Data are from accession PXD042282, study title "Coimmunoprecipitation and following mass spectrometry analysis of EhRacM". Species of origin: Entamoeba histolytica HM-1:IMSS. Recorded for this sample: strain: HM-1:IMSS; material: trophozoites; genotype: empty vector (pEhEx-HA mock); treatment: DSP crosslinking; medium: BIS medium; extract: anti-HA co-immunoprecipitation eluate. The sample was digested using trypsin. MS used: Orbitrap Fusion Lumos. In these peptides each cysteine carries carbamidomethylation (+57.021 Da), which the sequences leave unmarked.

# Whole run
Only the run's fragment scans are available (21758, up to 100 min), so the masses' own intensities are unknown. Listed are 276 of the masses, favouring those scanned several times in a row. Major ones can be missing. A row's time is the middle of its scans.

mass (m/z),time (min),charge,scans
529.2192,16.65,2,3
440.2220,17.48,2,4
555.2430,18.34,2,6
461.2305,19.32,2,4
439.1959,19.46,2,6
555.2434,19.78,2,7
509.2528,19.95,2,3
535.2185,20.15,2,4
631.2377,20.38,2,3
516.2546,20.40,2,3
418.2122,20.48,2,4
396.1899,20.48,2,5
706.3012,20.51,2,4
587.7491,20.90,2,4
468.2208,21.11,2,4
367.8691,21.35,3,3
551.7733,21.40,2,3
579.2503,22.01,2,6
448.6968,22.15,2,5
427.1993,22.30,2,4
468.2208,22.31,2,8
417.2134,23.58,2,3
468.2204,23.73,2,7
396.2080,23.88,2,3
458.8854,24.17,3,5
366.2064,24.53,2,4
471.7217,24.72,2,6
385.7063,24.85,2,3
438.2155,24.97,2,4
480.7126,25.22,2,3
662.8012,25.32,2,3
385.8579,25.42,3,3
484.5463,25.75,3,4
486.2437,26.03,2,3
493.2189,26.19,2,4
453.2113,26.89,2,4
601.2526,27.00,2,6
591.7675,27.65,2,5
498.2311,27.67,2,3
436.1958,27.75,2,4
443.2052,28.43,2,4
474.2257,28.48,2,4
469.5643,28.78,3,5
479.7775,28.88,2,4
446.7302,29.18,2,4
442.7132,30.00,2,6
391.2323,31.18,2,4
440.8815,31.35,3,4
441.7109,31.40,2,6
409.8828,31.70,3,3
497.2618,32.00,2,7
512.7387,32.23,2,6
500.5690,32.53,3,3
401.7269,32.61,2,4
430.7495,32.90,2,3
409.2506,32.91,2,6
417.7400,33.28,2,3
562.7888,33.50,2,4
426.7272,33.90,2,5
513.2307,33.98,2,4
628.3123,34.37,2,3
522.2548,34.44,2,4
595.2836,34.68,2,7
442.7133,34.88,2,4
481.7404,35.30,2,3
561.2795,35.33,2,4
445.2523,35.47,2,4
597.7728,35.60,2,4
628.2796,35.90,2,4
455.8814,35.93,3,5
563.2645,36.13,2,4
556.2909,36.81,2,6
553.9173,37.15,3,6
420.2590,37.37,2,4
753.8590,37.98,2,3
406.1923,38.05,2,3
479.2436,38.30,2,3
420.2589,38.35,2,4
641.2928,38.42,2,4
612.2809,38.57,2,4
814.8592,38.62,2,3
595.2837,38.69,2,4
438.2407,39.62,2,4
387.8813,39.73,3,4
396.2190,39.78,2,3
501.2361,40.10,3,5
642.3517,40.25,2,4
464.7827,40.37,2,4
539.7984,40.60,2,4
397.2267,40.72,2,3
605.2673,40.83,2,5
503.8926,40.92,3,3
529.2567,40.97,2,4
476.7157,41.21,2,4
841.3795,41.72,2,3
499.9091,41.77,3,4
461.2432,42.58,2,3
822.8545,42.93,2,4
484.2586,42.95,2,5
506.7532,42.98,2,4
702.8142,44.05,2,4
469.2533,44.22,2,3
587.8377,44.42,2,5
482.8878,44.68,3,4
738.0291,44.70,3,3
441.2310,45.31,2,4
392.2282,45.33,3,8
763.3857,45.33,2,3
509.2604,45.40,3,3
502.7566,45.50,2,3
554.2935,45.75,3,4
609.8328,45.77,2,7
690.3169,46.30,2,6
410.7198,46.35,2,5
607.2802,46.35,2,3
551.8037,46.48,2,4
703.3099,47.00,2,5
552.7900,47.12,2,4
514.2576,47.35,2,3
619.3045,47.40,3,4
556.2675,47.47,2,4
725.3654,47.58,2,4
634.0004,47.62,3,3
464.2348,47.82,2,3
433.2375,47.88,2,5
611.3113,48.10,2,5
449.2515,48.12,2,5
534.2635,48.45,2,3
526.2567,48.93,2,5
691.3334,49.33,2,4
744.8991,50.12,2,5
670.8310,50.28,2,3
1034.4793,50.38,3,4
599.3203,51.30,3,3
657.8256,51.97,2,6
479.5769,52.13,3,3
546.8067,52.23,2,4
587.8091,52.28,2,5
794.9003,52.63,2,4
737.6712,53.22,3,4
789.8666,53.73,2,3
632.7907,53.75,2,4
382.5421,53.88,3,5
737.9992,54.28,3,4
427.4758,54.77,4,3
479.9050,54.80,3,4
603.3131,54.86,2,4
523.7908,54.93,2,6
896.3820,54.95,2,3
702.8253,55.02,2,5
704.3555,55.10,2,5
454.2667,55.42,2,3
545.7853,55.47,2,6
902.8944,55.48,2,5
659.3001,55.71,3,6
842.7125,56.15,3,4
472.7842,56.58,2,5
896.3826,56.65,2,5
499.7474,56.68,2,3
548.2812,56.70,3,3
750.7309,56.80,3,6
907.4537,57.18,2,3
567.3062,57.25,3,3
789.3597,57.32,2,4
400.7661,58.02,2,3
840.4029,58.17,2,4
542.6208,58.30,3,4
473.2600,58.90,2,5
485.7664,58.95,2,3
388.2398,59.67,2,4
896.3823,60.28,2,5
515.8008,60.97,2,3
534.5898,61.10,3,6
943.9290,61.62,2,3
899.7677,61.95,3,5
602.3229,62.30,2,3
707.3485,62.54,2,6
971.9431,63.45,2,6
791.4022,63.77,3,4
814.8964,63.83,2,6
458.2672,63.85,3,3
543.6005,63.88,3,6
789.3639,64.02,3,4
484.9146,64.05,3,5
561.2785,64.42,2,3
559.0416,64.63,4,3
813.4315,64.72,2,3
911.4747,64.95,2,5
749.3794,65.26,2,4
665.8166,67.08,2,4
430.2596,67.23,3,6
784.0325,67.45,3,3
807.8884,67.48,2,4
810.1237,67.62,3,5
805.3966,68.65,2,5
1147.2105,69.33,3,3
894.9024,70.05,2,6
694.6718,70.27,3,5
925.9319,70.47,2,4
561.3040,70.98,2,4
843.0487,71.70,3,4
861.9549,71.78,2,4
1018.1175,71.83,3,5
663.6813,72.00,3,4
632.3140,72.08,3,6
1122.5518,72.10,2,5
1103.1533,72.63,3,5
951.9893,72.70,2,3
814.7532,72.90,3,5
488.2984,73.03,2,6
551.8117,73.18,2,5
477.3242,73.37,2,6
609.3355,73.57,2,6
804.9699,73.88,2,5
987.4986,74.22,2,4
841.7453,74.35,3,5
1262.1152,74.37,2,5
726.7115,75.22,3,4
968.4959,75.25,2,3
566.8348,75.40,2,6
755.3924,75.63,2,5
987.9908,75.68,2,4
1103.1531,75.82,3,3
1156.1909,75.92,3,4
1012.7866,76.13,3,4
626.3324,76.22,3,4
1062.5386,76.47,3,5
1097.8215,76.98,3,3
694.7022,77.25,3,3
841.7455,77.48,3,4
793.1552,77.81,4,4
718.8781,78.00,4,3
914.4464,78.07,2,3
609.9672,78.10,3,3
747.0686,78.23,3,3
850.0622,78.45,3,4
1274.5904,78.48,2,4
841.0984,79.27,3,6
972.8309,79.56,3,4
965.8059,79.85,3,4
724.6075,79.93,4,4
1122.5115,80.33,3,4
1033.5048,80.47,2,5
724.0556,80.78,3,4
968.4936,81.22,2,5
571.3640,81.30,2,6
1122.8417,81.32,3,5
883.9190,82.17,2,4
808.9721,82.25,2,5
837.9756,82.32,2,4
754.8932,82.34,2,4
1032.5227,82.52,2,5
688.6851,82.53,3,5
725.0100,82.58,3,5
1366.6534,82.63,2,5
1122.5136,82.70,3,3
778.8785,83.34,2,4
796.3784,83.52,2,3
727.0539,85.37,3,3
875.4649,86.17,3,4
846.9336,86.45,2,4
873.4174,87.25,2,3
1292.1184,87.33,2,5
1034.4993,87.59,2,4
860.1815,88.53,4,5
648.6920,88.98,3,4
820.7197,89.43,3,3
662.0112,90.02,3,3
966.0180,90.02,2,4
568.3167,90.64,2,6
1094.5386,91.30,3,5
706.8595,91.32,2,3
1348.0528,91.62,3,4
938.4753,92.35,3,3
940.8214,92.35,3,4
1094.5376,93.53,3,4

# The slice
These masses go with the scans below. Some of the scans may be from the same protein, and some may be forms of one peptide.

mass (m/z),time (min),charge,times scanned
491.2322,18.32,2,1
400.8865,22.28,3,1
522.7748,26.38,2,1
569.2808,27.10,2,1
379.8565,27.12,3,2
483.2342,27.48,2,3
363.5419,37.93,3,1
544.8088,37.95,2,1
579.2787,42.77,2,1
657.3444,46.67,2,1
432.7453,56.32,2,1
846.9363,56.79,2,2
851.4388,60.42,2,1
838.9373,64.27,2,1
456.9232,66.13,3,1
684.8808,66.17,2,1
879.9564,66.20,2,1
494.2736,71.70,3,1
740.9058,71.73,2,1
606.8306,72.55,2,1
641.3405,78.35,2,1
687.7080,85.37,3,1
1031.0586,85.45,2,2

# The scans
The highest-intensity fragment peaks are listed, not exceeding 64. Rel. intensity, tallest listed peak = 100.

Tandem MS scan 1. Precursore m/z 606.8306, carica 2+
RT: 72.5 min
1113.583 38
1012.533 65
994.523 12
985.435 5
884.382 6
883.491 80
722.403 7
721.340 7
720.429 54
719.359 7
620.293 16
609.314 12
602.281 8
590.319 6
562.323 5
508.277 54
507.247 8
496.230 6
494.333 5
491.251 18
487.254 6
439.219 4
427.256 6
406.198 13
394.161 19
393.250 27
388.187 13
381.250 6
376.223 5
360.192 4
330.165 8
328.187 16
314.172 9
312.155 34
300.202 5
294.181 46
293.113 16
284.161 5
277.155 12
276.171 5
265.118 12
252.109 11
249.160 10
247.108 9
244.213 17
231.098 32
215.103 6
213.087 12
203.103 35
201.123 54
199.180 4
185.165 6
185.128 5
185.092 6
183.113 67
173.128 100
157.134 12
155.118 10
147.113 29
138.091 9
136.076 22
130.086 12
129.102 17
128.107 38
Ranked matches: {"VTEYLVDVFK": "99%"}
Peak annotations: 129.102 (y1-H2O); 130.086 (y1-NH3); 136.076 (immonium Y); 147.113 (y1); 173.128 (a2); 183.113 (b2-H2O); 201.123 (b2); 203.103 (int TE-CO); 213.087 (int TE-H2O); 215.103 (int VD); 231.098 (int TE); 265.118 (int EY-CO); 276.171 (y2-H2O); 277.155 (y2-NH3); 293.113 (int EY); 294.181 (y2); 312.155 (b3-H2O); 314.172 (int VDV); 328.187 (int LVD); 330.165 (b3); 376.223 (y3-NH3); 388.187 (int EYL-H2O); 393.250 (y3); 394.161 (int TEY); 406.198 (int EYL); 427.256 (int LVDV); 491.251 (y4-NH3); 507.247 (int TEYL); 508.277 (y4); 590.319 (y5-NH3); 720.429 (y6); 883.491 (y7); 994.523 (y8-H2O); 1012.533 (y8); 1113.583 (y9)
Likely co-fragmented peptide: HNPFLILTCDGLYEK/3 at m/z 607.30, with 252.109 (b2); 439.219 (y3); 496.230 (b4); 609.314 (b5); 722.403 (b6); 884.382 (y7); 985.435 (y8)

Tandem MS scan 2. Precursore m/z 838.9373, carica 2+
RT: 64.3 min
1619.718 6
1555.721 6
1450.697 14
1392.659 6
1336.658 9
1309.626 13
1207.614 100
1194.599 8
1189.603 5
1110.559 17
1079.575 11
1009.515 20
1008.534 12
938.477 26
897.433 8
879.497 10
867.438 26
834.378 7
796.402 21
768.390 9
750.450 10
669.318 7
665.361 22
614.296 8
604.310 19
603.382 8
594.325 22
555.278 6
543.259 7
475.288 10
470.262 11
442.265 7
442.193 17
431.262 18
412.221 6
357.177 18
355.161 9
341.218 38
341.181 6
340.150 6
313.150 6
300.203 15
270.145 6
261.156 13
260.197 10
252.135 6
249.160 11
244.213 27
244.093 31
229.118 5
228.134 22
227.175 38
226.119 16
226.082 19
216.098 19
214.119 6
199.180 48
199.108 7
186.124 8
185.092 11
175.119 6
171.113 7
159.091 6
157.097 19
Ranked matches: {"ILNEPTAAAMAYGLNK": "99%"}
Peak annotations: 171.113 (int GL); 199.108 (int PT); 199.180 (a2); 214.119 (int AAA); 216.098 (int NE-CO); 226.082 (int NE-H2O); 227.175 (b2); 228.134 (int LN); 244.093 (int NE); 252.135 (int PTA-H2O); 261.156 (y2); 270.145 (int PTA); 341.181 (int PTAA); 341.218 (b3); 357.177 (int LNE); 412.221 (int PTAAA); 431.262 (y4); 442.265 (a4); 470.262 (b4); 543.259 (int PTAAAM); 594.325 (y5); 604.310 (y12²⁺); 665.361 (y6); 796.402 (y7); 867.438 (y8); 938.477 (y9); 1009.515 (y10); 1110.559 (y11); 1189.603 (y12-H2O); 1207.614 (y12); 1336.658 (y13); 1450.697 (y14)
Likely co-fragmented peptide: SPQELNVEYM(+15.99)DDAEEFKNTIK/3 at m/z 839.39, with 185.092 (b2); 260.197 (y2); 313.150 (b3); 442.193 (b4); 475.288 (y4); 555.278 (b5); 603.382 (y5); 669.318 (b6); 750.450 (y6); 768.390 (b7); 879.497 (y7); 897.433 (b8); 1008.534 (y8); 1079.575 (y9); 1194.599 (y10); 1309.626 (y11); 1619.718 (y13)

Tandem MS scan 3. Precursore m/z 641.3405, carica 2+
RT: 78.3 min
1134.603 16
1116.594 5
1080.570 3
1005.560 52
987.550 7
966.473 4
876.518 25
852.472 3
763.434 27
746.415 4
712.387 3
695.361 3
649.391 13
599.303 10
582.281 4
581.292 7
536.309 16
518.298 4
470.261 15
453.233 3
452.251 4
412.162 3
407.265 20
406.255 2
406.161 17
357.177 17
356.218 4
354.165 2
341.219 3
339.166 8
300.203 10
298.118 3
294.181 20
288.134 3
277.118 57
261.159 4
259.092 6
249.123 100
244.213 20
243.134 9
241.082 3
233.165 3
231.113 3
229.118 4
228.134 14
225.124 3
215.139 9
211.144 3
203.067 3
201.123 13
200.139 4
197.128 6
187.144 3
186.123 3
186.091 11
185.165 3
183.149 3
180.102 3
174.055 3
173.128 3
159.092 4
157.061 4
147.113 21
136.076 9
Ranked matches: {"FEELNLELFK": "99%"}
Peak annotations: 147.113 (y1); 200.139 (int LN-CO); 215.139 (int EL-CO); 225.124 (int EL-H2O); 228.134 (int LN); 233.165 (int LF-CO); 241.082 (int EE-H2O); 243.134 (int EL); 249.123 (a2); 259.092 (int EE); 261.159 (int LF); 277.118 (b2); 294.181 (y2); 339.166 (int ELN-H2O); 341.219 (int LNL); 356.218 (int LEL); 357.177 (int ELN); 406.161 (b3); 407.265 (y3); 470.261 (int ELNL); 518.298 (y4-H2O); 536.309 (y4); 649.391 (y5); 746.415 (y6-NH3); 763.434 (y6); 876.518 (y7); 987.550 (y8-H2O); 1005.560 (y8); 1116.594 (y9-H2O); 1134.603 (y9)

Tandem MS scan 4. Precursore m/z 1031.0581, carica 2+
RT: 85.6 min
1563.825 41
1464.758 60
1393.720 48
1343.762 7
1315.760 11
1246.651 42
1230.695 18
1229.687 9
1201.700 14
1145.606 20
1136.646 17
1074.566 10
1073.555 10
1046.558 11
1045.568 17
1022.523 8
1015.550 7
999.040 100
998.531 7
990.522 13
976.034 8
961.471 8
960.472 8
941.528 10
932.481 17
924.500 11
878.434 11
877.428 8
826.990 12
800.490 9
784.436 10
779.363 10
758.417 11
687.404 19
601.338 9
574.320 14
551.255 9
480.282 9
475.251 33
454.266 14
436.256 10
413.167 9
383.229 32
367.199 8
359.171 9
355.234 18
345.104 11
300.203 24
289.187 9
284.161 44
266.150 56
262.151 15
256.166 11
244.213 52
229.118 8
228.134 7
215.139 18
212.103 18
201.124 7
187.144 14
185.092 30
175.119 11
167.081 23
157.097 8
Ranked matches: {"ITPSVVAFTDTEILVGEAAK": "99%"}
Peak annotations: 187.144 (a2); 201.124 (y2-NH3); 215.139 (b2); 266.150 (int PSV-H2O); 284.161 (int PSV); 289.187 (y3); 383.229 (int PSVV); 454.266 (int PSVVA); 475.251 (y5); 480.282 (b5-H2O); 574.320 (y6); 601.338 (int PSVVAF); 687.404 (y7); 800.490 (y8); 1145.606 (y11); 1246.651 (y12); 1393.720 (y13); 1464.758 (y14); 1563.825 (y15)

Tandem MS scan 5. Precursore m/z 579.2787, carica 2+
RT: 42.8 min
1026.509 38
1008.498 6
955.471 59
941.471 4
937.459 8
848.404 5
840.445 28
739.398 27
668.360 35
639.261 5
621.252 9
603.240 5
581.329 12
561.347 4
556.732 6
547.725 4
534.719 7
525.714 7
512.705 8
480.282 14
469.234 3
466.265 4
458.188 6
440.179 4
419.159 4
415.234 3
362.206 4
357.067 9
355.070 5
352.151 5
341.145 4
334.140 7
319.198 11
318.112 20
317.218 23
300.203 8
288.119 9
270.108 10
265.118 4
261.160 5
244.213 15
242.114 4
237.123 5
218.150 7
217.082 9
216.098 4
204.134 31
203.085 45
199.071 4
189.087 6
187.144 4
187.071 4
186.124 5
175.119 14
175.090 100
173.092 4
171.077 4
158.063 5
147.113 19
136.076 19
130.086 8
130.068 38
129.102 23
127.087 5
Ranked matches: {"MADTASTYLGK": "99%"}
Peak annotations: 129.102 (y1-H2O); 130.086 (y1-NH3); 136.076 (immonium Y); 147.113 (y1); 171.077 (int ST-H2O); 173.092 (int TA); 175.090 (a2); 186.124 (y2-H2O); 187.071 (int AD); 189.087 (int ST); 199.071 (int DT-H2O); 203.085 (b2); 204.134 (y2); 217.082 (int DT); 237.123 (int TY-CO); 265.118 (int TY); 270.108 (int ADT-H2O); 288.119 (int ADT); 317.218 (y3); 318.112 (b3); 334.140 (int STY-H2O); 352.151 (int STY); 419.159 (b4); 469.234 (y9-H2O²⁺); 480.282 (y4); 581.329 (y5); 668.360 (y6); 739.398 (y7); 840.445 (y8); 937.459 (y9-H2O); 955.471 (y9); 1008.498 (y10-H2O); 1026.509 (y10)

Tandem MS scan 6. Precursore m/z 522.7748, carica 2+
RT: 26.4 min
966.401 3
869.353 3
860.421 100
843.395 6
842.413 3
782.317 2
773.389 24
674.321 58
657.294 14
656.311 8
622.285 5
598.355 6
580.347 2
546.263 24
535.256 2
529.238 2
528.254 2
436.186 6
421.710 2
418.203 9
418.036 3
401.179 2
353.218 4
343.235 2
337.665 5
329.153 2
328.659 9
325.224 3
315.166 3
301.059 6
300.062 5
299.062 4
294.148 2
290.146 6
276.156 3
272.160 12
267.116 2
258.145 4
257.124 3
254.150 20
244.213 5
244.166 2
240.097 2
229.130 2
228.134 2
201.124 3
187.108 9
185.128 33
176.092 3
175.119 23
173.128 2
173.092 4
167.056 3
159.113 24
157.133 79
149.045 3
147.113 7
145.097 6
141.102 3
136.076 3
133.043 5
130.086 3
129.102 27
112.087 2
Ranked matches: {"ALSVQQQDR": "99%"}
Peak annotations: 112.087 (immonium R-NH3); 157.133 (a2); 159.113 (int SV-CO); 173.128 (int LS-CO); 175.119 (y1); 185.128 (b2); 187.108 (int SV); 201.124 (int LS); 228.134 (int VQ); 229.130 (int QQ-CO); 244.166 (a3); 254.150 (b3-H2O); 257.124 (int QQ); 272.160 (b3); 290.146 (y2); 315.166 (int SVQ); 328.659 (y5-H2O²⁺); 329.153 (y5-NH3²⁺); 337.665 (y5²⁺); 353.218 (b4-H2O); 401.179 (y3-NH3); 418.203 (y3); 421.710 (y7-H2O²⁺); 528.254 (y4-H2O); 529.238 (y4-NH3); 546.263 (y4); 656.311 (y5-H2O); 657.294 (y5-NH3); 674.321 (y5); 773.389 (y6); 842.413 (y7-H2O); 843.395 (y7-NH3); 860.421 (y7)
Likely co-fragmented peptide: ATVKPTPSCSVCEK/3 at m/z 521.92, with 147.113 (y1); 173.092 (b2); 276.156 (y2); 436.186 (y3); 535.256 (y4); 598.355 (b6); 622.285 (y5); 782.317 (y6); 869.353 (y7); 966.401 (y8)

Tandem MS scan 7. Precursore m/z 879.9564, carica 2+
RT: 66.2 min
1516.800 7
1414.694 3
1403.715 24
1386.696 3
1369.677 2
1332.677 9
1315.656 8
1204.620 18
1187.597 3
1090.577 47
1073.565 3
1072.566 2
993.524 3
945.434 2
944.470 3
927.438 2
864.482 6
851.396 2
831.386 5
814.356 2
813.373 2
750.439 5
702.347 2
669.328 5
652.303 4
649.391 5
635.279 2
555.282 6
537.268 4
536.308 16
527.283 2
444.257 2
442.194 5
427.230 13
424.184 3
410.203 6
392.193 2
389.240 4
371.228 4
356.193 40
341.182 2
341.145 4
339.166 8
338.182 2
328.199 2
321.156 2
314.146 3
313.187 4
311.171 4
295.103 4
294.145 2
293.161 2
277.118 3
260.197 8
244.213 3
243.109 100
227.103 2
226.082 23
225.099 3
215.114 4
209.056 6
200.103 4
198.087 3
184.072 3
Ranked matches: {"NQIAQNPENTIFEIK": "99%"}
Peak annotations: 200.103 (int AQ); 215.114 (a2); 225.099 (b2-H2O); 226.082 (b2-NH3); 227.103 (int PE); 243.109 (b2); 260.197 (y2); 277.118 (int FE); 313.187 (int QIA); 314.146 (int AQN); 328.199 (a3); 338.182 (b3-H2O); 339.166 (b3-NH3); 341.145 (int NPE); 356.193 (b3); 371.228 (y3-H2O); 389.240 (y3); 410.203 (b4-NH3); 427.230 (b4); 442.194 (int PENT); 536.308 (y4); 649.391 (y5); 652.303 (b6-NH3); 669.328 (b6); 702.347 (int PENTIF); 750.439 (y6); 864.482 (y7); 993.524 (y8); 1072.566 (y9-H2O); 1073.565 (y9-H2O 13C); 1090.577 (y9); 1187.597 (y10-NH3); 1204.620 (y10); 1315.656 (y11-NH3); 1332.677 (y11); 1386.696 (y12-NH3); 1403.715 (y12); 1516.800 (y13)

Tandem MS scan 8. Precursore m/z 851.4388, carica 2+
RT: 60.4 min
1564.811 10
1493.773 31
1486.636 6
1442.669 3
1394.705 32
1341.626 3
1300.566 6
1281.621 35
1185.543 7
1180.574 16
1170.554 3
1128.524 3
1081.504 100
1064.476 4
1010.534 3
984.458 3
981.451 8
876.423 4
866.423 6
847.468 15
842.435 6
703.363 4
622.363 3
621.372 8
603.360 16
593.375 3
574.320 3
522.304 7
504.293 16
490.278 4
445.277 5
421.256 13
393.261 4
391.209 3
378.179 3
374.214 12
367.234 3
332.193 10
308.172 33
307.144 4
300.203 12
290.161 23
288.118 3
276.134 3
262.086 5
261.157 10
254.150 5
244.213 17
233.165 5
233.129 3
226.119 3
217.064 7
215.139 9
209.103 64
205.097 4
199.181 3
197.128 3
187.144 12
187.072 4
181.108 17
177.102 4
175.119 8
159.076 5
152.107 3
Ranked matches: {"HAVITVPAYFNDAQR": "99%"}
Peak annotations: 159.076 (int DA-CO); 175.119 (y1); 181.108 (a2); 187.072 (int DA); 187.144 (int IT-CO); 197.128 (int VP); 209.103 (b2); 215.139 (int IT); 290.161 (b3-H2O); 308.172 (b3); 374.214 (y3); 393.261 (a4); 421.256 (b4); 504.293 (b5-H2O); 522.304 (b5); 593.375 (a6); 603.360 (b6-H2O); 621.372 (b6); 842.435 (parent-H2O²⁺); 984.458 (y8); 1064.476 (y9-NH3); 1081.504 (y9); 1180.574 (y10); 1281.621 (y11); 1394.705 (y12); 1493.773 (y13); 1564.811 (y14)

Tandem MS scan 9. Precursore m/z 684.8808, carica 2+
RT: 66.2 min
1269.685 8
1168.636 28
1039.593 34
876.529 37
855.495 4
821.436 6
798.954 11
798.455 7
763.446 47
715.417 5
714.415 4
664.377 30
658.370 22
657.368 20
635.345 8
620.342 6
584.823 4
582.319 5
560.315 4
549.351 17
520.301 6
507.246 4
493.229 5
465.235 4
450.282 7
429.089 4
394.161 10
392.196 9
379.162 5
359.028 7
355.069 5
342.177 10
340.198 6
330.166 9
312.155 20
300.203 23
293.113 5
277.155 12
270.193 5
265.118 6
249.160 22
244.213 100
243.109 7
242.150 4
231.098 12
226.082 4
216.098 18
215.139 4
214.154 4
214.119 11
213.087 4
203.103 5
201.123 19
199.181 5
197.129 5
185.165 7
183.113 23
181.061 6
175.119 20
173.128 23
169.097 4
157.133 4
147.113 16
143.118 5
Compared with scan 1, the neutral mass is about 156.10 Da heavier. Shared peaks include scan 1's b2 and b3. Moved by the same mass: scan 1's y2 to 450.282 (y3 here), y3 to 549.351 (y4 here), y4 to 664.377 (y5 here), y6 to 876.529 (y7 here), y7 to 1039.593 (y8 here).
Ranked matches: {"VTEYLVDVFKR": "99%"}
Peak annotations: 173.128 (a2); 175.119 (y1); 183.113 (b2-H2O); 201.123 (b2); 203.103 (int TE-CO); 213.087 (int TE-H2O); 231.098 (int TE); 249.160 (int YL-CO); 265.118 (int EY-CO); 277.155 (int YL); 293.113 (int EY); 312.155 (b3-H2O); 330.166 (b3); 394.161 (int TEY); 450.282 (y3); 465.235 (a4); 493.229 (b4); 507.246 (int TEYL); 520.301 (y8²⁺); 549.351 (y4); 584.823 (y9²⁺); 635.345 (y10²⁺); 664.377 (y5); 763.446 (y6); 876.529 (y7); 1039.593 (y8); 1168.636 (y9); 1269.685 (y10)

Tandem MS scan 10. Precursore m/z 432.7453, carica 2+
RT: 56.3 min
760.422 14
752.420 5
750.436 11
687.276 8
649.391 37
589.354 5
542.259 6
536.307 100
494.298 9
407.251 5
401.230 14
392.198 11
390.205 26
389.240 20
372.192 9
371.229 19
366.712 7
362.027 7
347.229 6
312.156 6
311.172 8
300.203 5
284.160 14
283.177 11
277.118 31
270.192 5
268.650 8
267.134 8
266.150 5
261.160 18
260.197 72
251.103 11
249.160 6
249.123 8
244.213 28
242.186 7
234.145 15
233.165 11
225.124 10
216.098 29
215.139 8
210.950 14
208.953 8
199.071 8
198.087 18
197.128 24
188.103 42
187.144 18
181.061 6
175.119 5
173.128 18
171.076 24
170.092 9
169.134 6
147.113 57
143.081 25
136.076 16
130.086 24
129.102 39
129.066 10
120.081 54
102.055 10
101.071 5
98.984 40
Relative to scan 7, the neutral mass is about 894.42 Da lighter. Shared peaks include that scan's y2, y3, y4, y5 and y6.
Ranked matches: {"NTIFEIK": "99%"}
Peak annotations: 102.055 (immonium E); 120.081 (immonium F); 129.102 (y1-H2O); 130.086 (y1-NH3); 147.113 (y1); 187.144 (int TI-CO); 188.103 (a2); 197.128 (int TI-H2O); 198.087 (b2-H2O); 199.071 (b2-NH3); 215.139 (int TI); 216.098 (b2); 233.165 (int IF-CO); 242.186 (y2-H2O); 249.123 (int FE-CO); 260.197 (y2); 261.160 (int IF); 277.118 (int FE); 311.172 (b3-H2O); 312.156 (b3-NH3); 371.229 (y3-H2O); 372.192 (int IFE-H2O); 389.240 (y3); 390.205 (int IFE); 536.307 (y4); 649.391 (y5); 750.436 (y6)

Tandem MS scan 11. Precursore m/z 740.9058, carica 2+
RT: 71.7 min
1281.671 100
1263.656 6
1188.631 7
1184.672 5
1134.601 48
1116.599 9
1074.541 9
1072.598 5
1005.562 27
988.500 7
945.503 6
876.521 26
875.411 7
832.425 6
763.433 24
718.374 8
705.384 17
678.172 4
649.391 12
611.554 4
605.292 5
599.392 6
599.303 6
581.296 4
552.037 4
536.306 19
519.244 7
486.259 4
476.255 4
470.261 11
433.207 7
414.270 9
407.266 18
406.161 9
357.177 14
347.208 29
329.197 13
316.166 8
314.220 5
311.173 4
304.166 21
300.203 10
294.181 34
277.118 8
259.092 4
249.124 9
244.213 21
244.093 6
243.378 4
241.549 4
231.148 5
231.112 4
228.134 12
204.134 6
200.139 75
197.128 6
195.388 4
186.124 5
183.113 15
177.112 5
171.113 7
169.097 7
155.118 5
Relative to scan 3, this peptide measures about 199.13 Da heavier. The peaks in common include that scan's y2, y3, y4, y5, y6, y7, y8 and y9. Shifted by that mass: scan 3's b2 to 476.255 (b4 here), b3 to 605.292 (b5 here).
Ranked matches: {"AKFEELNLELFK": "99%"}
Peak annotations: 183.113 (b2-NH3); 200.139 (b2); 228.134 (int LN); 249.124 (int FE-CO); 259.092 (int EE); 277.118 (int FE); 294.181 (y2); 329.197 (b3-H2O); 347.208 (b3); 357.177 (int ELN); 406.161 (int FEE); 407.266 (y3); 470.261 (int ELNL); 476.255 (b4); 519.244 (int FEEL); 536.306 (y4); 605.292 (b5); 649.391 (y5); 705.384 (y11²⁺); 718.374 (b6); 763.433 (y6); 832.425 (b7); 876.521 (y7); 945.503 (b8); 1005.562 (y8); 1074.541 (b9); 1116.599 (y9-H2O); 1134.601 (y9); 1263.656 (y10-H2O); 1281.671 (y10)

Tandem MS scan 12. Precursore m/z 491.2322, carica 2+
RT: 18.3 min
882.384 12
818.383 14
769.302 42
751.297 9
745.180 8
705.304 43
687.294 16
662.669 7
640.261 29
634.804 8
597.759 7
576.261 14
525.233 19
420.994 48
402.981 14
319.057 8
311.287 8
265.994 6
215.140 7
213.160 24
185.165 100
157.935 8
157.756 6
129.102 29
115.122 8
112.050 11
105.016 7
Ranked matches: {"VLEDSGM(+15.99)SK": "99%"}
Peak annotations: 129.102 (y1-H2O); 185.165 (a2); 213.160 (b2); 525.233 (y5); 576.261 (y6-CH4SO); 640.261 (y6); 705.304 (y7-CH4SO); 751.297 (y7-H2O); 769.302 (y7); 818.383 (y8-CH4SO); 882.384 (y8)

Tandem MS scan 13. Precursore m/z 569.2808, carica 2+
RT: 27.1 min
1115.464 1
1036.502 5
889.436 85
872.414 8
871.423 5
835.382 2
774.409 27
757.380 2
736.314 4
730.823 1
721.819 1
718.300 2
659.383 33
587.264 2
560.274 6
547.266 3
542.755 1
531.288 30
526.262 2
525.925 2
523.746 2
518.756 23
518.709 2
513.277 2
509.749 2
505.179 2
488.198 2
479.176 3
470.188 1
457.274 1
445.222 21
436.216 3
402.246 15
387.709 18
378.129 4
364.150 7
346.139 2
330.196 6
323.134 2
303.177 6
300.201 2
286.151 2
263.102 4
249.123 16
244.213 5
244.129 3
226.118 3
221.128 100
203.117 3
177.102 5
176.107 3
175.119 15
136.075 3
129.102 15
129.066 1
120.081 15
Ranked matches: {"TFDDKEVQR": "99%"}
Peak annotations: 120.081 (immonium F); 175.119 (y1); 221.128 (a2); 244.129 (int DK); 249.123 (b2); 263.102 (int FD); 286.151 (y2-NH3); 303.177 (y2); 330.196 (y5²⁺); 346.139 (b3-H2O); 364.150 (b3); 378.129 (int FDD); 387.709 (y6²⁺); 402.246 (y3); 436.216 (y7-H2O²⁺); 445.222 (y7²⁺); 479.176 (b4); 488.198 (int DDKE); 509.749 (y8-H2O²⁺); 513.277 (y4-H2O); 518.756 (y8²⁺); 531.288 (y4); 560.274 (parent-H2O²⁺); 659.383 (y5); 718.300 (b6-H2O); 736.314 (b6); 757.380 (y6-NH3); 774.409 (y6); 835.382 (b7); 871.423 (y7-H2O); 872.414 (y7-NH3); 889.436 (y7); 1036.502 (y8)

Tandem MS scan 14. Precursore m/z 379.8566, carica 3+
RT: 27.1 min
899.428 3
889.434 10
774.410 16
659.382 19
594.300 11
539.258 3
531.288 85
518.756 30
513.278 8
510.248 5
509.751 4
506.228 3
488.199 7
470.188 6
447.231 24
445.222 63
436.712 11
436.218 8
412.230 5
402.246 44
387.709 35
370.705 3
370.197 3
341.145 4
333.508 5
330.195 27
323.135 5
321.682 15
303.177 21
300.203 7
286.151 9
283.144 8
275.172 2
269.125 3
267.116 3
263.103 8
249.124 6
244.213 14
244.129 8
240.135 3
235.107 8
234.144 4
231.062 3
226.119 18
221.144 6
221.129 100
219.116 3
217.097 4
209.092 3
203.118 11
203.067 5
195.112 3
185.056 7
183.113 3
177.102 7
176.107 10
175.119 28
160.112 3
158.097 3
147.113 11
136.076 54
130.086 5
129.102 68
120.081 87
Same neutral mass as scan 13, in a different charge state and at about the same time. Shared peaks include scan 13's y4, y5, y5²⁺, y6, y6²⁺, y7, y7²⁺ and y8²⁺.
Ranked matches: {"TFDDKEVQR": "99%"}
Peak annotations: 120.081 (immonium F); 175.119 (y1); 203.067 (int DD-CO); 221.129 (a2); 231.062 (int DD); 235.107 (int FD-CO); 244.129 (int DK); 249.124 (b2); 263.103 (int FD); 286.151 (y2-NH3); 303.177 (y2); 321.682 (y5-NH3²⁺); 330.195 (y5²⁺); 387.709 (y6²⁺); 402.246 (y3); 436.218 (y7-H2O²⁺); 436.712 (y7-NH3²⁺); 445.222 (y7²⁺); 488.199 (int DDKE); 506.228 (int FDDK); 509.751 (y8-H2O²⁺); 510.248 (y8-NH3²⁺); 513.278 (y4-H2O); 518.756 (y8²⁺); 531.288 (y4); 659.382 (y5); 774.410 (y6); 889.434 (y7)

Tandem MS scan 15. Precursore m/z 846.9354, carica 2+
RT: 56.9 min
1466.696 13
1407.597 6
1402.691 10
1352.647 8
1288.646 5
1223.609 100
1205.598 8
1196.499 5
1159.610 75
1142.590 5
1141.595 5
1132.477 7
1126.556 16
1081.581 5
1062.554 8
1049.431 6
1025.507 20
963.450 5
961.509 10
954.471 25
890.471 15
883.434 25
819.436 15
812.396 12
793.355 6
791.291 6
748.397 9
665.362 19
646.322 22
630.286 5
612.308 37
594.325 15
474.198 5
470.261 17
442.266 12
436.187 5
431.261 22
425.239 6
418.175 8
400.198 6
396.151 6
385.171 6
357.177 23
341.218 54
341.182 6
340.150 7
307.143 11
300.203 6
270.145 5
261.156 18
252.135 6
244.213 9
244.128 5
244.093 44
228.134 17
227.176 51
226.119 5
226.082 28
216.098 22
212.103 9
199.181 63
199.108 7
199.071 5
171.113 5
Relative to scan 2, the neutral mass is about 16.00 Da heavier. The peaks in common include that scan's b2, b3, b4, y2, y4, y5 and y6. Shifted by that mass: scan 2's y7 to 812.396, y8 to 883.434, y9 to 954.471, y10 to 1025.507, y11 to 1126.556.
Ranked matches: {"ILNEPTAAAM(+15.99)AYGLNK": "99%"}
Peak annotations: 171.113 (int GL); 199.108 (int PT); 199.181 (a2); 216.098 (int NE-CO); 226.082 (int NE-H2O); 227.176 (b2); 228.134 (int LN); 244.093 (int NE); 244.128 (y2-NH3); 252.135 (int PTA-H2O); 261.156 (y2); 270.145 (int PTA); 341.182 (int PTAA); 341.218 (b3); 357.177 (int LNE); 431.261 (y4); 442.266 (a4); 470.261 (b4); 594.325 (y5); 612.308 (y12²⁺); 665.362 (y6); 748.397 (y7-CH4SO); 812.396 (y7); 819.436 (y8-CH4SO); 883.434 (y8); 890.471 (y9-CH4SO); 954.471 (y9); 961.509 (y10-CH4SO); 1025.507 (y10); 1062.554 (y11-CH4SO); 1126.556 (y11); 1159.610 (y12-CH4SO); 1205.598 (y12-H2O); 1223.609 (y12); 1288.646 (y13-CH4SO); 1352.647 (y13); 1402.691 (y14-CH4SO); 1466.696 (y14)
Likely co-fragmented peptide: CKNNNCIIDPNFDCQPIECK/3 at m/z 847.03, with 307.143 (y2); 436.187 (y3); 646.322 (y5); 791.291 (b6); 1196.499 (y9); 1407.597 (y11)

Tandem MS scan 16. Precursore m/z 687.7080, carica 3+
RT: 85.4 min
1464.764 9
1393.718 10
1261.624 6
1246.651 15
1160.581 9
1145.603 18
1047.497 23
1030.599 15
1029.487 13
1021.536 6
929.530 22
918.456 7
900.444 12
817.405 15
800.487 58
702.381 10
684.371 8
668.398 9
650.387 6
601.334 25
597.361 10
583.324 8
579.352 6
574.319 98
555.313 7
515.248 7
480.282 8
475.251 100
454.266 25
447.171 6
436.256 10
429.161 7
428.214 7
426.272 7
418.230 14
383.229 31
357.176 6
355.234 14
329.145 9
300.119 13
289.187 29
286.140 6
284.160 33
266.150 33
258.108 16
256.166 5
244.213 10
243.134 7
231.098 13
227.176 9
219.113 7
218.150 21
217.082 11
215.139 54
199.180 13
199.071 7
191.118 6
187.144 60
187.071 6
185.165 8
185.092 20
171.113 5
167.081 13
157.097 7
Same neutral mass as scan 4, in a different charge state and at about the same time. Shared peaks include scan 4's y3, y5, y6, y8, y11, y12, y13 and y14.
Ranked matches: {"ITPSVVAFTDTEILVGEAAK": "99%"}
Peak annotations: 157.097 (int VG); 167.081 (int PS-H2O); 171.113 (int VA); 185.092 (int PS); 187.071 (int GE); 187.144 (a2); 191.118 (int AF-CO); 199.071 (int TD-H2O); 199.180 (int IL-CO); 215.139 (b2); 217.082 (int TD); 218.150 (y2); 219.113 (int AF); 227.176 (int IL); 231.098 (int TE); 243.134 (int EI); 258.108 (int GEA); 266.150 (int PSV-H2O); 284.160 (int PSV); 286.140 (int TPS); 289.187 (y3); 329.145 (int GEAA); 357.176 (int VGEA); 383.229 (int PSVV); 418.230 (y4); 447.171 (int TDTE); 454.266 (int PSVVA); 475.251 (y5); 480.282 (b5-H2O); 574.319 (y6); 579.352 (b6-H2O); 597.361 (b6); 601.334 (int PSVVAF); 650.387 (b7-H2O); 668.398 (b7); 800.487 (y8); 929.530 (y9); 1145.603 (y11); 1246.651 (y12); 1261.624 (b12); 1393.718 (y13); 1464.764 (y14)

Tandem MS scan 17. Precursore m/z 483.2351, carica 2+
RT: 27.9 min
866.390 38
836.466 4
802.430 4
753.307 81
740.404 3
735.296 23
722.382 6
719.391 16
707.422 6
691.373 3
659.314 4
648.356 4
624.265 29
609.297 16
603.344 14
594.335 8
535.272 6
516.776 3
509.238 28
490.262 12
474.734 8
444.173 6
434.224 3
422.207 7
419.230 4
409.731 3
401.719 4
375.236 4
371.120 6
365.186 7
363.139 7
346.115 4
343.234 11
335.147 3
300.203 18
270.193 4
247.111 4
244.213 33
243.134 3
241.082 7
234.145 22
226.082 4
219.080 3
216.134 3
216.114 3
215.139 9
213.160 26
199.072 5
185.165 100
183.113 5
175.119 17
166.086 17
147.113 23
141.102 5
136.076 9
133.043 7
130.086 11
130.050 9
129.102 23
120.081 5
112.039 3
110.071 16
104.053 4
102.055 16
Against scan 12, this peptide measures about 15.99 Da lighter. Recurring here: that scan's b2. Moved by the same mass: that scan's y5 to 509.238, y6 to 624.265, y7 to 753.307, y8 to 866.390.
Ranked matches: {"VLEDSGMSK": "99%"}
Peak annotations: 102.055 (immonium E); 104.053 (immonium M); 129.102 (y1-H2O); 130.086 (y1-NH3); 147.113 (y1); 185.165 (a2); 213.160 (b2); 215.139 (int LE-CO); 216.134 (y2-H2O); 219.080 (int MS); 234.145 (y2); 243.134 (int LE); 365.186 (y3); 422.207 (y4); 509.238 (y5); 624.265 (y6); 735.296 (y7-H2O); 753.307 (y7); 866.390 (y8)
Likely co-fragmented peptide: VM(+15.99)ALTASEK/2 at m/z 483.25, with 247.111 (b2); 434.224 (y4); 535.272 (y5); 648.356 (y6); 719.391 (y7)

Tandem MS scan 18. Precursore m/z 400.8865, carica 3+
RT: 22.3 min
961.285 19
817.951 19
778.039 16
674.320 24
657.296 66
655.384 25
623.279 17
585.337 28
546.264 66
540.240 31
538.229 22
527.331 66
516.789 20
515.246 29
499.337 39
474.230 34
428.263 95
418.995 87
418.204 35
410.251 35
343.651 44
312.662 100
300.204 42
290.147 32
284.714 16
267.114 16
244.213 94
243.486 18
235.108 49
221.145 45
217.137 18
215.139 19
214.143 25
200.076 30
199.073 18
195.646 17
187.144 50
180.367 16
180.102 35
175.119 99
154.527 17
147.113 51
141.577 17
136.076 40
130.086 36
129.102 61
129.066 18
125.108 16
Against scan 6, the neutral mass is about 156.10 Da heavier. The peaks in common include that scan's y1, y2, y3, y4 and y5. Moved by the same mass: that scan's b3 to 428.263 (b4 here).
Ranked matches: {"RALSVQQQDR": "99%"}
Peak annotations: 175.119 (y1); 290.147 (y2); 410.251 (b4-H2O); 418.204 (y3); 428.263 (b4); 499.337 (a5); 527.331 (b5); 546.264 (y4); 655.384 (b6); 657.296 (y5-NH3); 674.320 (y5)

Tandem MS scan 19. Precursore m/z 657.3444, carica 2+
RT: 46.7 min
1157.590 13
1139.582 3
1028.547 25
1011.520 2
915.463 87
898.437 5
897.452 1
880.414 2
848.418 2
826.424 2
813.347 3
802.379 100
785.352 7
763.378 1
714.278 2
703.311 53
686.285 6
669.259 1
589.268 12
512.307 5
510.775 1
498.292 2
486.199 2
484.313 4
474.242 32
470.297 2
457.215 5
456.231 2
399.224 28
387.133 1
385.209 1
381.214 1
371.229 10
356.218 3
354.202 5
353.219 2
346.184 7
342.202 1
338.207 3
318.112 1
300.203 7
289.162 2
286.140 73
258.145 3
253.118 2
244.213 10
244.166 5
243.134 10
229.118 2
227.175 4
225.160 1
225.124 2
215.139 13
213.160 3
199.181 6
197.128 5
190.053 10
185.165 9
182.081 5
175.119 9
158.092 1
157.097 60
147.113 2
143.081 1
Ranked matches: {"GVEIIVNDQGNR": "99%"}
Peak annotations: 157.097 (b2); 158.092 (y1-NH3); 175.119 (y1); 185.165 (int IV-CO); 199.181 (int II-CO); 213.160 (int IV); 215.139 (int EI-CO); 225.124 (int EI-H2O); 227.175 (int II); 229.118 (int VE); 243.134 (int EI); 258.145 (a3); 286.140 (b3); 289.162 (y2); 338.207 (int EII-H2O); 342.202 (int VEI); 346.184 (y3); 356.218 (int EII); 371.229 (a4); 381.214 (b4-H2O); 399.224 (b4); 456.231 (y4-H2O); 457.215 (y4-NH3); 474.242 (y4); 484.313 (a5); 512.307 (b5); 589.268 (y5); 686.285 (y6-NH3); 703.311 (y6); 785.352 (y7-NH3); 802.379 (y7); 897.452 (y8-H2O); 898.437 (y8-NH3); 915.463 (y8); 1011.520 (y9-NH3); 1028.547 (y9); 1157.590 (y10)

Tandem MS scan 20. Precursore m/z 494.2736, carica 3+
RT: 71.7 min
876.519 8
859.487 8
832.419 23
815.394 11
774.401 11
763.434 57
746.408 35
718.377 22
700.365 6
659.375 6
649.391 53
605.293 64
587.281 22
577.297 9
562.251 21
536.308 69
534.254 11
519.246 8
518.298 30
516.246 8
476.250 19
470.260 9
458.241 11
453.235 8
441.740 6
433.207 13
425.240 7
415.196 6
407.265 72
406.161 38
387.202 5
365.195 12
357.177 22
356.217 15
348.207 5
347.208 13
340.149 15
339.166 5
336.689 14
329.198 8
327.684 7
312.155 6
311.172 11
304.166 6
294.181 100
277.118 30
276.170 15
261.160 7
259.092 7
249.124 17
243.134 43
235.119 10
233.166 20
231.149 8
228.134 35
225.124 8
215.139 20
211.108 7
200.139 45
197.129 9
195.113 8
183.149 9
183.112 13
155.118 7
Same neutral mass as scan 11, at another charge and at about the same time. Recurring here: scan 11's b6, b7, y2, y3, y4, y5, y6 and y7.
Ranked matches: {"AKFEELNLELFK": "99%"}
Peak annotations: 183.112 (b2-NH3); 200.139 (b2); 215.139 (int EL-CO); 225.124 (int EL-H2O); 228.134 (int LN); 233.166 (int LF-CO); 243.134 (int EL); 249.124 (int FE-CO); 259.092 (int EE); 261.160 (int LF); 276.170 (y2-H2O); 277.118 (int FE); 294.181 (y2); 329.198 (b3-H2O); 339.166 (int ELN-H2O); 347.208 (b3); 356.217 (int LEL); 357.177 (int ELN); 406.161 (int FEE); 407.265 (y3); 458.241 (b4-H2O); 470.260 (int ELNL); 476.250 (b4); 518.298 (y4-H2O); 519.246 (int FEEL); 534.254 (int KFEE); 536.308 (y4); 577.297 (a5); 587.281 (b5-H2O); 605.293 (b5); 649.391 (y5); 700.365 (b6-H2O); 718.377 (b6); 746.408 (y6-NH3); 763.434 (y6); 815.394 (b7-NH3); 832.419 (b7); 859.487 (y7-NH3); 876.519 (y7)

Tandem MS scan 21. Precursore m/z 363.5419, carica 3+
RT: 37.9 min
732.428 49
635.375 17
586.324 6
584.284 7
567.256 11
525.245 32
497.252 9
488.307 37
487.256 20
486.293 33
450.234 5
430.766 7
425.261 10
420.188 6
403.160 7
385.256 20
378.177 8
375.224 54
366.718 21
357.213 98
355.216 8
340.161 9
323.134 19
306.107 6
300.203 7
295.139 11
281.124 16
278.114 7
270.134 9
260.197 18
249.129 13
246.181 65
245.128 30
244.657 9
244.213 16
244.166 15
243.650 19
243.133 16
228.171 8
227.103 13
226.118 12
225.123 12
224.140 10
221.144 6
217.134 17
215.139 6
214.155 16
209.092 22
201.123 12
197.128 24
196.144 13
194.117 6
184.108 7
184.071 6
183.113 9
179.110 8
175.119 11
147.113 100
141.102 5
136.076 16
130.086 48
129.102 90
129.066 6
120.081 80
Ranked matches: {"NNKPFIEVK": "99%"}
Peak annotations: 120.081 (immonium F); 129.102 (y1-H2O); 130.086 (y1-NH3); 147.113 (y1); 179.110 (y3-H2O²⁺); 215.139 (int IE-CO); 217.134 (int PF-CO); 225.123 (int IE-H2O); 228.171 (y2-H2O); 243.133 (int IE); 244.657 (y4²⁺); 245.128 (int PF); 246.181 (y2); 340.161 (b3-NH3); 357.213 (y3-H2O); 366.718 (y6²⁺); 375.224 (y3); 430.766 (y7²⁺); 487.256 (int PFIE); 488.307 (y4); 584.284 (b5-NH3); 586.324 (int PFIEV); 635.375 (y5); 732.428 (y6)

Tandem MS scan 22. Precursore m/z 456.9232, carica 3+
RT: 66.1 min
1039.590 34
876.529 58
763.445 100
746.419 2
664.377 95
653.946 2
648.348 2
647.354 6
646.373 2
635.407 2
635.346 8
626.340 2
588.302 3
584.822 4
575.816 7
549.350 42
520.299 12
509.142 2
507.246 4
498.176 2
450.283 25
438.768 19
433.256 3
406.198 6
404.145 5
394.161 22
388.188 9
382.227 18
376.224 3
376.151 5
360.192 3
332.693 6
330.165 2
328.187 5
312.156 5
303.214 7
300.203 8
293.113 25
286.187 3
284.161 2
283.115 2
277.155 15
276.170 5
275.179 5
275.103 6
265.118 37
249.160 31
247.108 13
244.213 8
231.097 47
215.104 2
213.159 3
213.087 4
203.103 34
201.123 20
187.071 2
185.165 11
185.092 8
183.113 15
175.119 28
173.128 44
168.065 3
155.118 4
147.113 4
The same neutral mass as scan 9, at another charge and at about the same time. Shared peaks include scan 9's y4, y5, y6, y7, y8, y8²⁺, y9²⁺ and y10²⁺.
Ranked matches: {"VTEYLVDVFKR": "99%"}
Peak annotations: 173.128 (a2); 175.119 (y1); 183.113 (b2-H2O); 185.165 (int LV-CO); 201.123 (b2); 203.103 (int TE-CO); 213.087 (int TE-H2O); 213.159 (int LV); 215.104 (int VD); 231.097 (int TE); 249.160 (int YL-CO); 265.118 (int EY-CO); 275.103 (int EY-H2O); 275.179 (y4²⁺); 276.170 (int FK); 277.155 (int YL); 286.187 (y2-NH3); 293.113 (int EY); 303.214 (y2); 312.156 (b3-H2O); 328.187 (int LVD); 330.165 (b3); 332.693 (y5²⁺); 376.151 (int TEY-H2O); 376.224 (int YLV); 382.227 (y6²⁺); 388.188 (int EYL-H2O); 394.161 (int TEY); 406.198 (int EYL); 433.256 (y3-NH3); 438.768 (y7²⁺); 450.283 (y3); 507.246 (int TEYL); 520.299 (y8²⁺); 549.350 (y4); 575.816 (y9-H2O²⁺); 584.822 (y9²⁺); 588.302 (b5-H2O); 626.340 (y10-H2O²⁺); 635.346 (y10²⁺); 646.373 (y5-H2O); 647.354 (y5-NH3); 664.377 (y5); 746.419 (y6-NH3); 763.445 (y6); 876.529 (y7); 1039.590 (y8)

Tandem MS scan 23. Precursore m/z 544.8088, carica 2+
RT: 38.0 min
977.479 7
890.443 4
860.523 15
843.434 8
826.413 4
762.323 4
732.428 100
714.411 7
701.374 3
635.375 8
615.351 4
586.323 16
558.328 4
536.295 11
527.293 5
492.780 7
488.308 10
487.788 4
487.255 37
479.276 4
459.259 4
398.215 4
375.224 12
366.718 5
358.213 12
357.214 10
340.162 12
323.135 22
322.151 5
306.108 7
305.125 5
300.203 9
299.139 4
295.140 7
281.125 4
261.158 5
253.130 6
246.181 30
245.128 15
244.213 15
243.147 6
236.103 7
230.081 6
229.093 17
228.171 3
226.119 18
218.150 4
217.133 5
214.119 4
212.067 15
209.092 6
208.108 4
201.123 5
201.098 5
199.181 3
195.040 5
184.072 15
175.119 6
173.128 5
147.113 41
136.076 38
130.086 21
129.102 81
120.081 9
Same neutral mass as scan 21, in a different charge state and at about the same time. The peaks in common include that scan's y1, y2, y3, y4, y5, y6 and y6²⁺.
Ranked matches: {"NNKPFIEVK": "99%"}
Peak annotations: 120.081 (immonium F); 129.102 (y1-H2O); 130.086 (y1-NH3); 147.113 (y1); 201.098 (a2); 212.067 (b2-NH3); 217.133 (int PF-CO); 228.171 (y2-H2O); 229.093 (b2); 243.147 (int NK); 245.128 (int PF); 246.181 (y2); 261.158 (int FI); 340.162 (b3-NH3); 357.214 (y3-H2O); 358.213 (int PFI); 366.718 (y6²⁺); 375.224 (y3); 479.276 (y8-NH3²⁺); 487.255 (int PFIE); 487.788 (y8²⁺); 488.308 (y4); 536.295 (parent-NH3²⁺); 586.323 (int PFIEV); 635.375 (y5); 714.411 (y6-H2O); 732.428 (y6); 826.413 (b7-NH3); 843.434 (b7); 860.523 (y7)

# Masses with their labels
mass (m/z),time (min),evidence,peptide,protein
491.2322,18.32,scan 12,VLEDSGM(+15.99)SK,Endoplasmic reticulum chaperone BIP (C4M770)
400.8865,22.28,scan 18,RALSVQQQDR,Endoplasmic reticulum chaperone BIP (C4M770)
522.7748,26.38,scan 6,ALSVQQQDR,Endoplasmic reticulum chaperone BIP (C4M770)
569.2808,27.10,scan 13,TFDDKEVQR,Endoplasmic reticulum chaperone BIP (C4M770)
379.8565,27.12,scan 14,TFDDKEVQR,Endoplasmic reticulum chaperone BIP (C4M770)
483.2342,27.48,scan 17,VLEDSGMSK,Endoplasmic reticulum chaperone BIP (C4M770)
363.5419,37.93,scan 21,NNKPFIEVK,Endoplasmic reticulum chaperone BIP (C4M770)
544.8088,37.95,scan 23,NNKPFIEVK,Endoplasmic reticulum chaperone BIP (C4M770)
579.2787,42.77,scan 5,MADTASTYLGK,Endoplasmic reticulum chaperone BIP (C4M770)
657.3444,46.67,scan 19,GVEIIVNDQGNR,Endoplasmic reticulum chaperone BIP (C4M770)
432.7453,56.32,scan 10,NTIFEIK,Endoplasmic reticulum chaperone BIP (C4M770)
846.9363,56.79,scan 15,ILNEPTAAAM(+15.99)AYGLNK,Endoplasmic reticulum chaperone BIP (C4M770)
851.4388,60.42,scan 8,HAVITVPAYFNDAQR,Endoplasmic reticulum chaperone BIP (C4M770)
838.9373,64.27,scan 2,ILNEPTAAAMAYGLNK,Endoplasmic reticulum chaperone BIP (C4M770)
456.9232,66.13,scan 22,VTEYLVDVFKR,Endoplasmic reticulum chaperone BIP (C4M770)
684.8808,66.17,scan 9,VTEYLVDVFKR,Endoplasmic reticulum chaperone BIP (C4M770)
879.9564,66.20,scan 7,NQIAQNPENTIFEIK,Endoplasmic reticulum chaperone BIP (C4M770)
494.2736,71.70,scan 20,AKFEELNLELFK,Endoplasmic reticulum chaperone BIP (C4M770)
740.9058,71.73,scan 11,AKFEELNLELFK,Endoplasmic reticulum chaperone BIP (C4M770)
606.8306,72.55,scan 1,VTEYLVDVFK,Endoplasmic reticulum chaperone BIP (C4M770)
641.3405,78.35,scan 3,FEELNLELFK,Endoplasmic reticulum chaperone BIP (C4M770)
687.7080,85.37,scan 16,ITPSVVAFTDTEILVGEAAK,Endoplasmic reticulum chaperone BIP (C4M770)
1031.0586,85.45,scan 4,ITPSVVAFTDTEILVGEAAK,Endoplasmic reticulum chaperone BIP (C4M770)

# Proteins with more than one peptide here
- Scans 1, 2, 3, 4, 5, 6, 7, 8, 9, 10, 11, 12, 13, 14, 15, 16, 17, 18, 19, 20, 21, 22 and 23: 16 peptides of Endoplasmic reticulum chaperone BIP (EHI_199590, C4M770). These scans cover residues 50-96, 102-110, 123-131, 152-162, 166-180, 197-212, 261-271, 296-305, 324-335 and 344-352 of its 661 residues.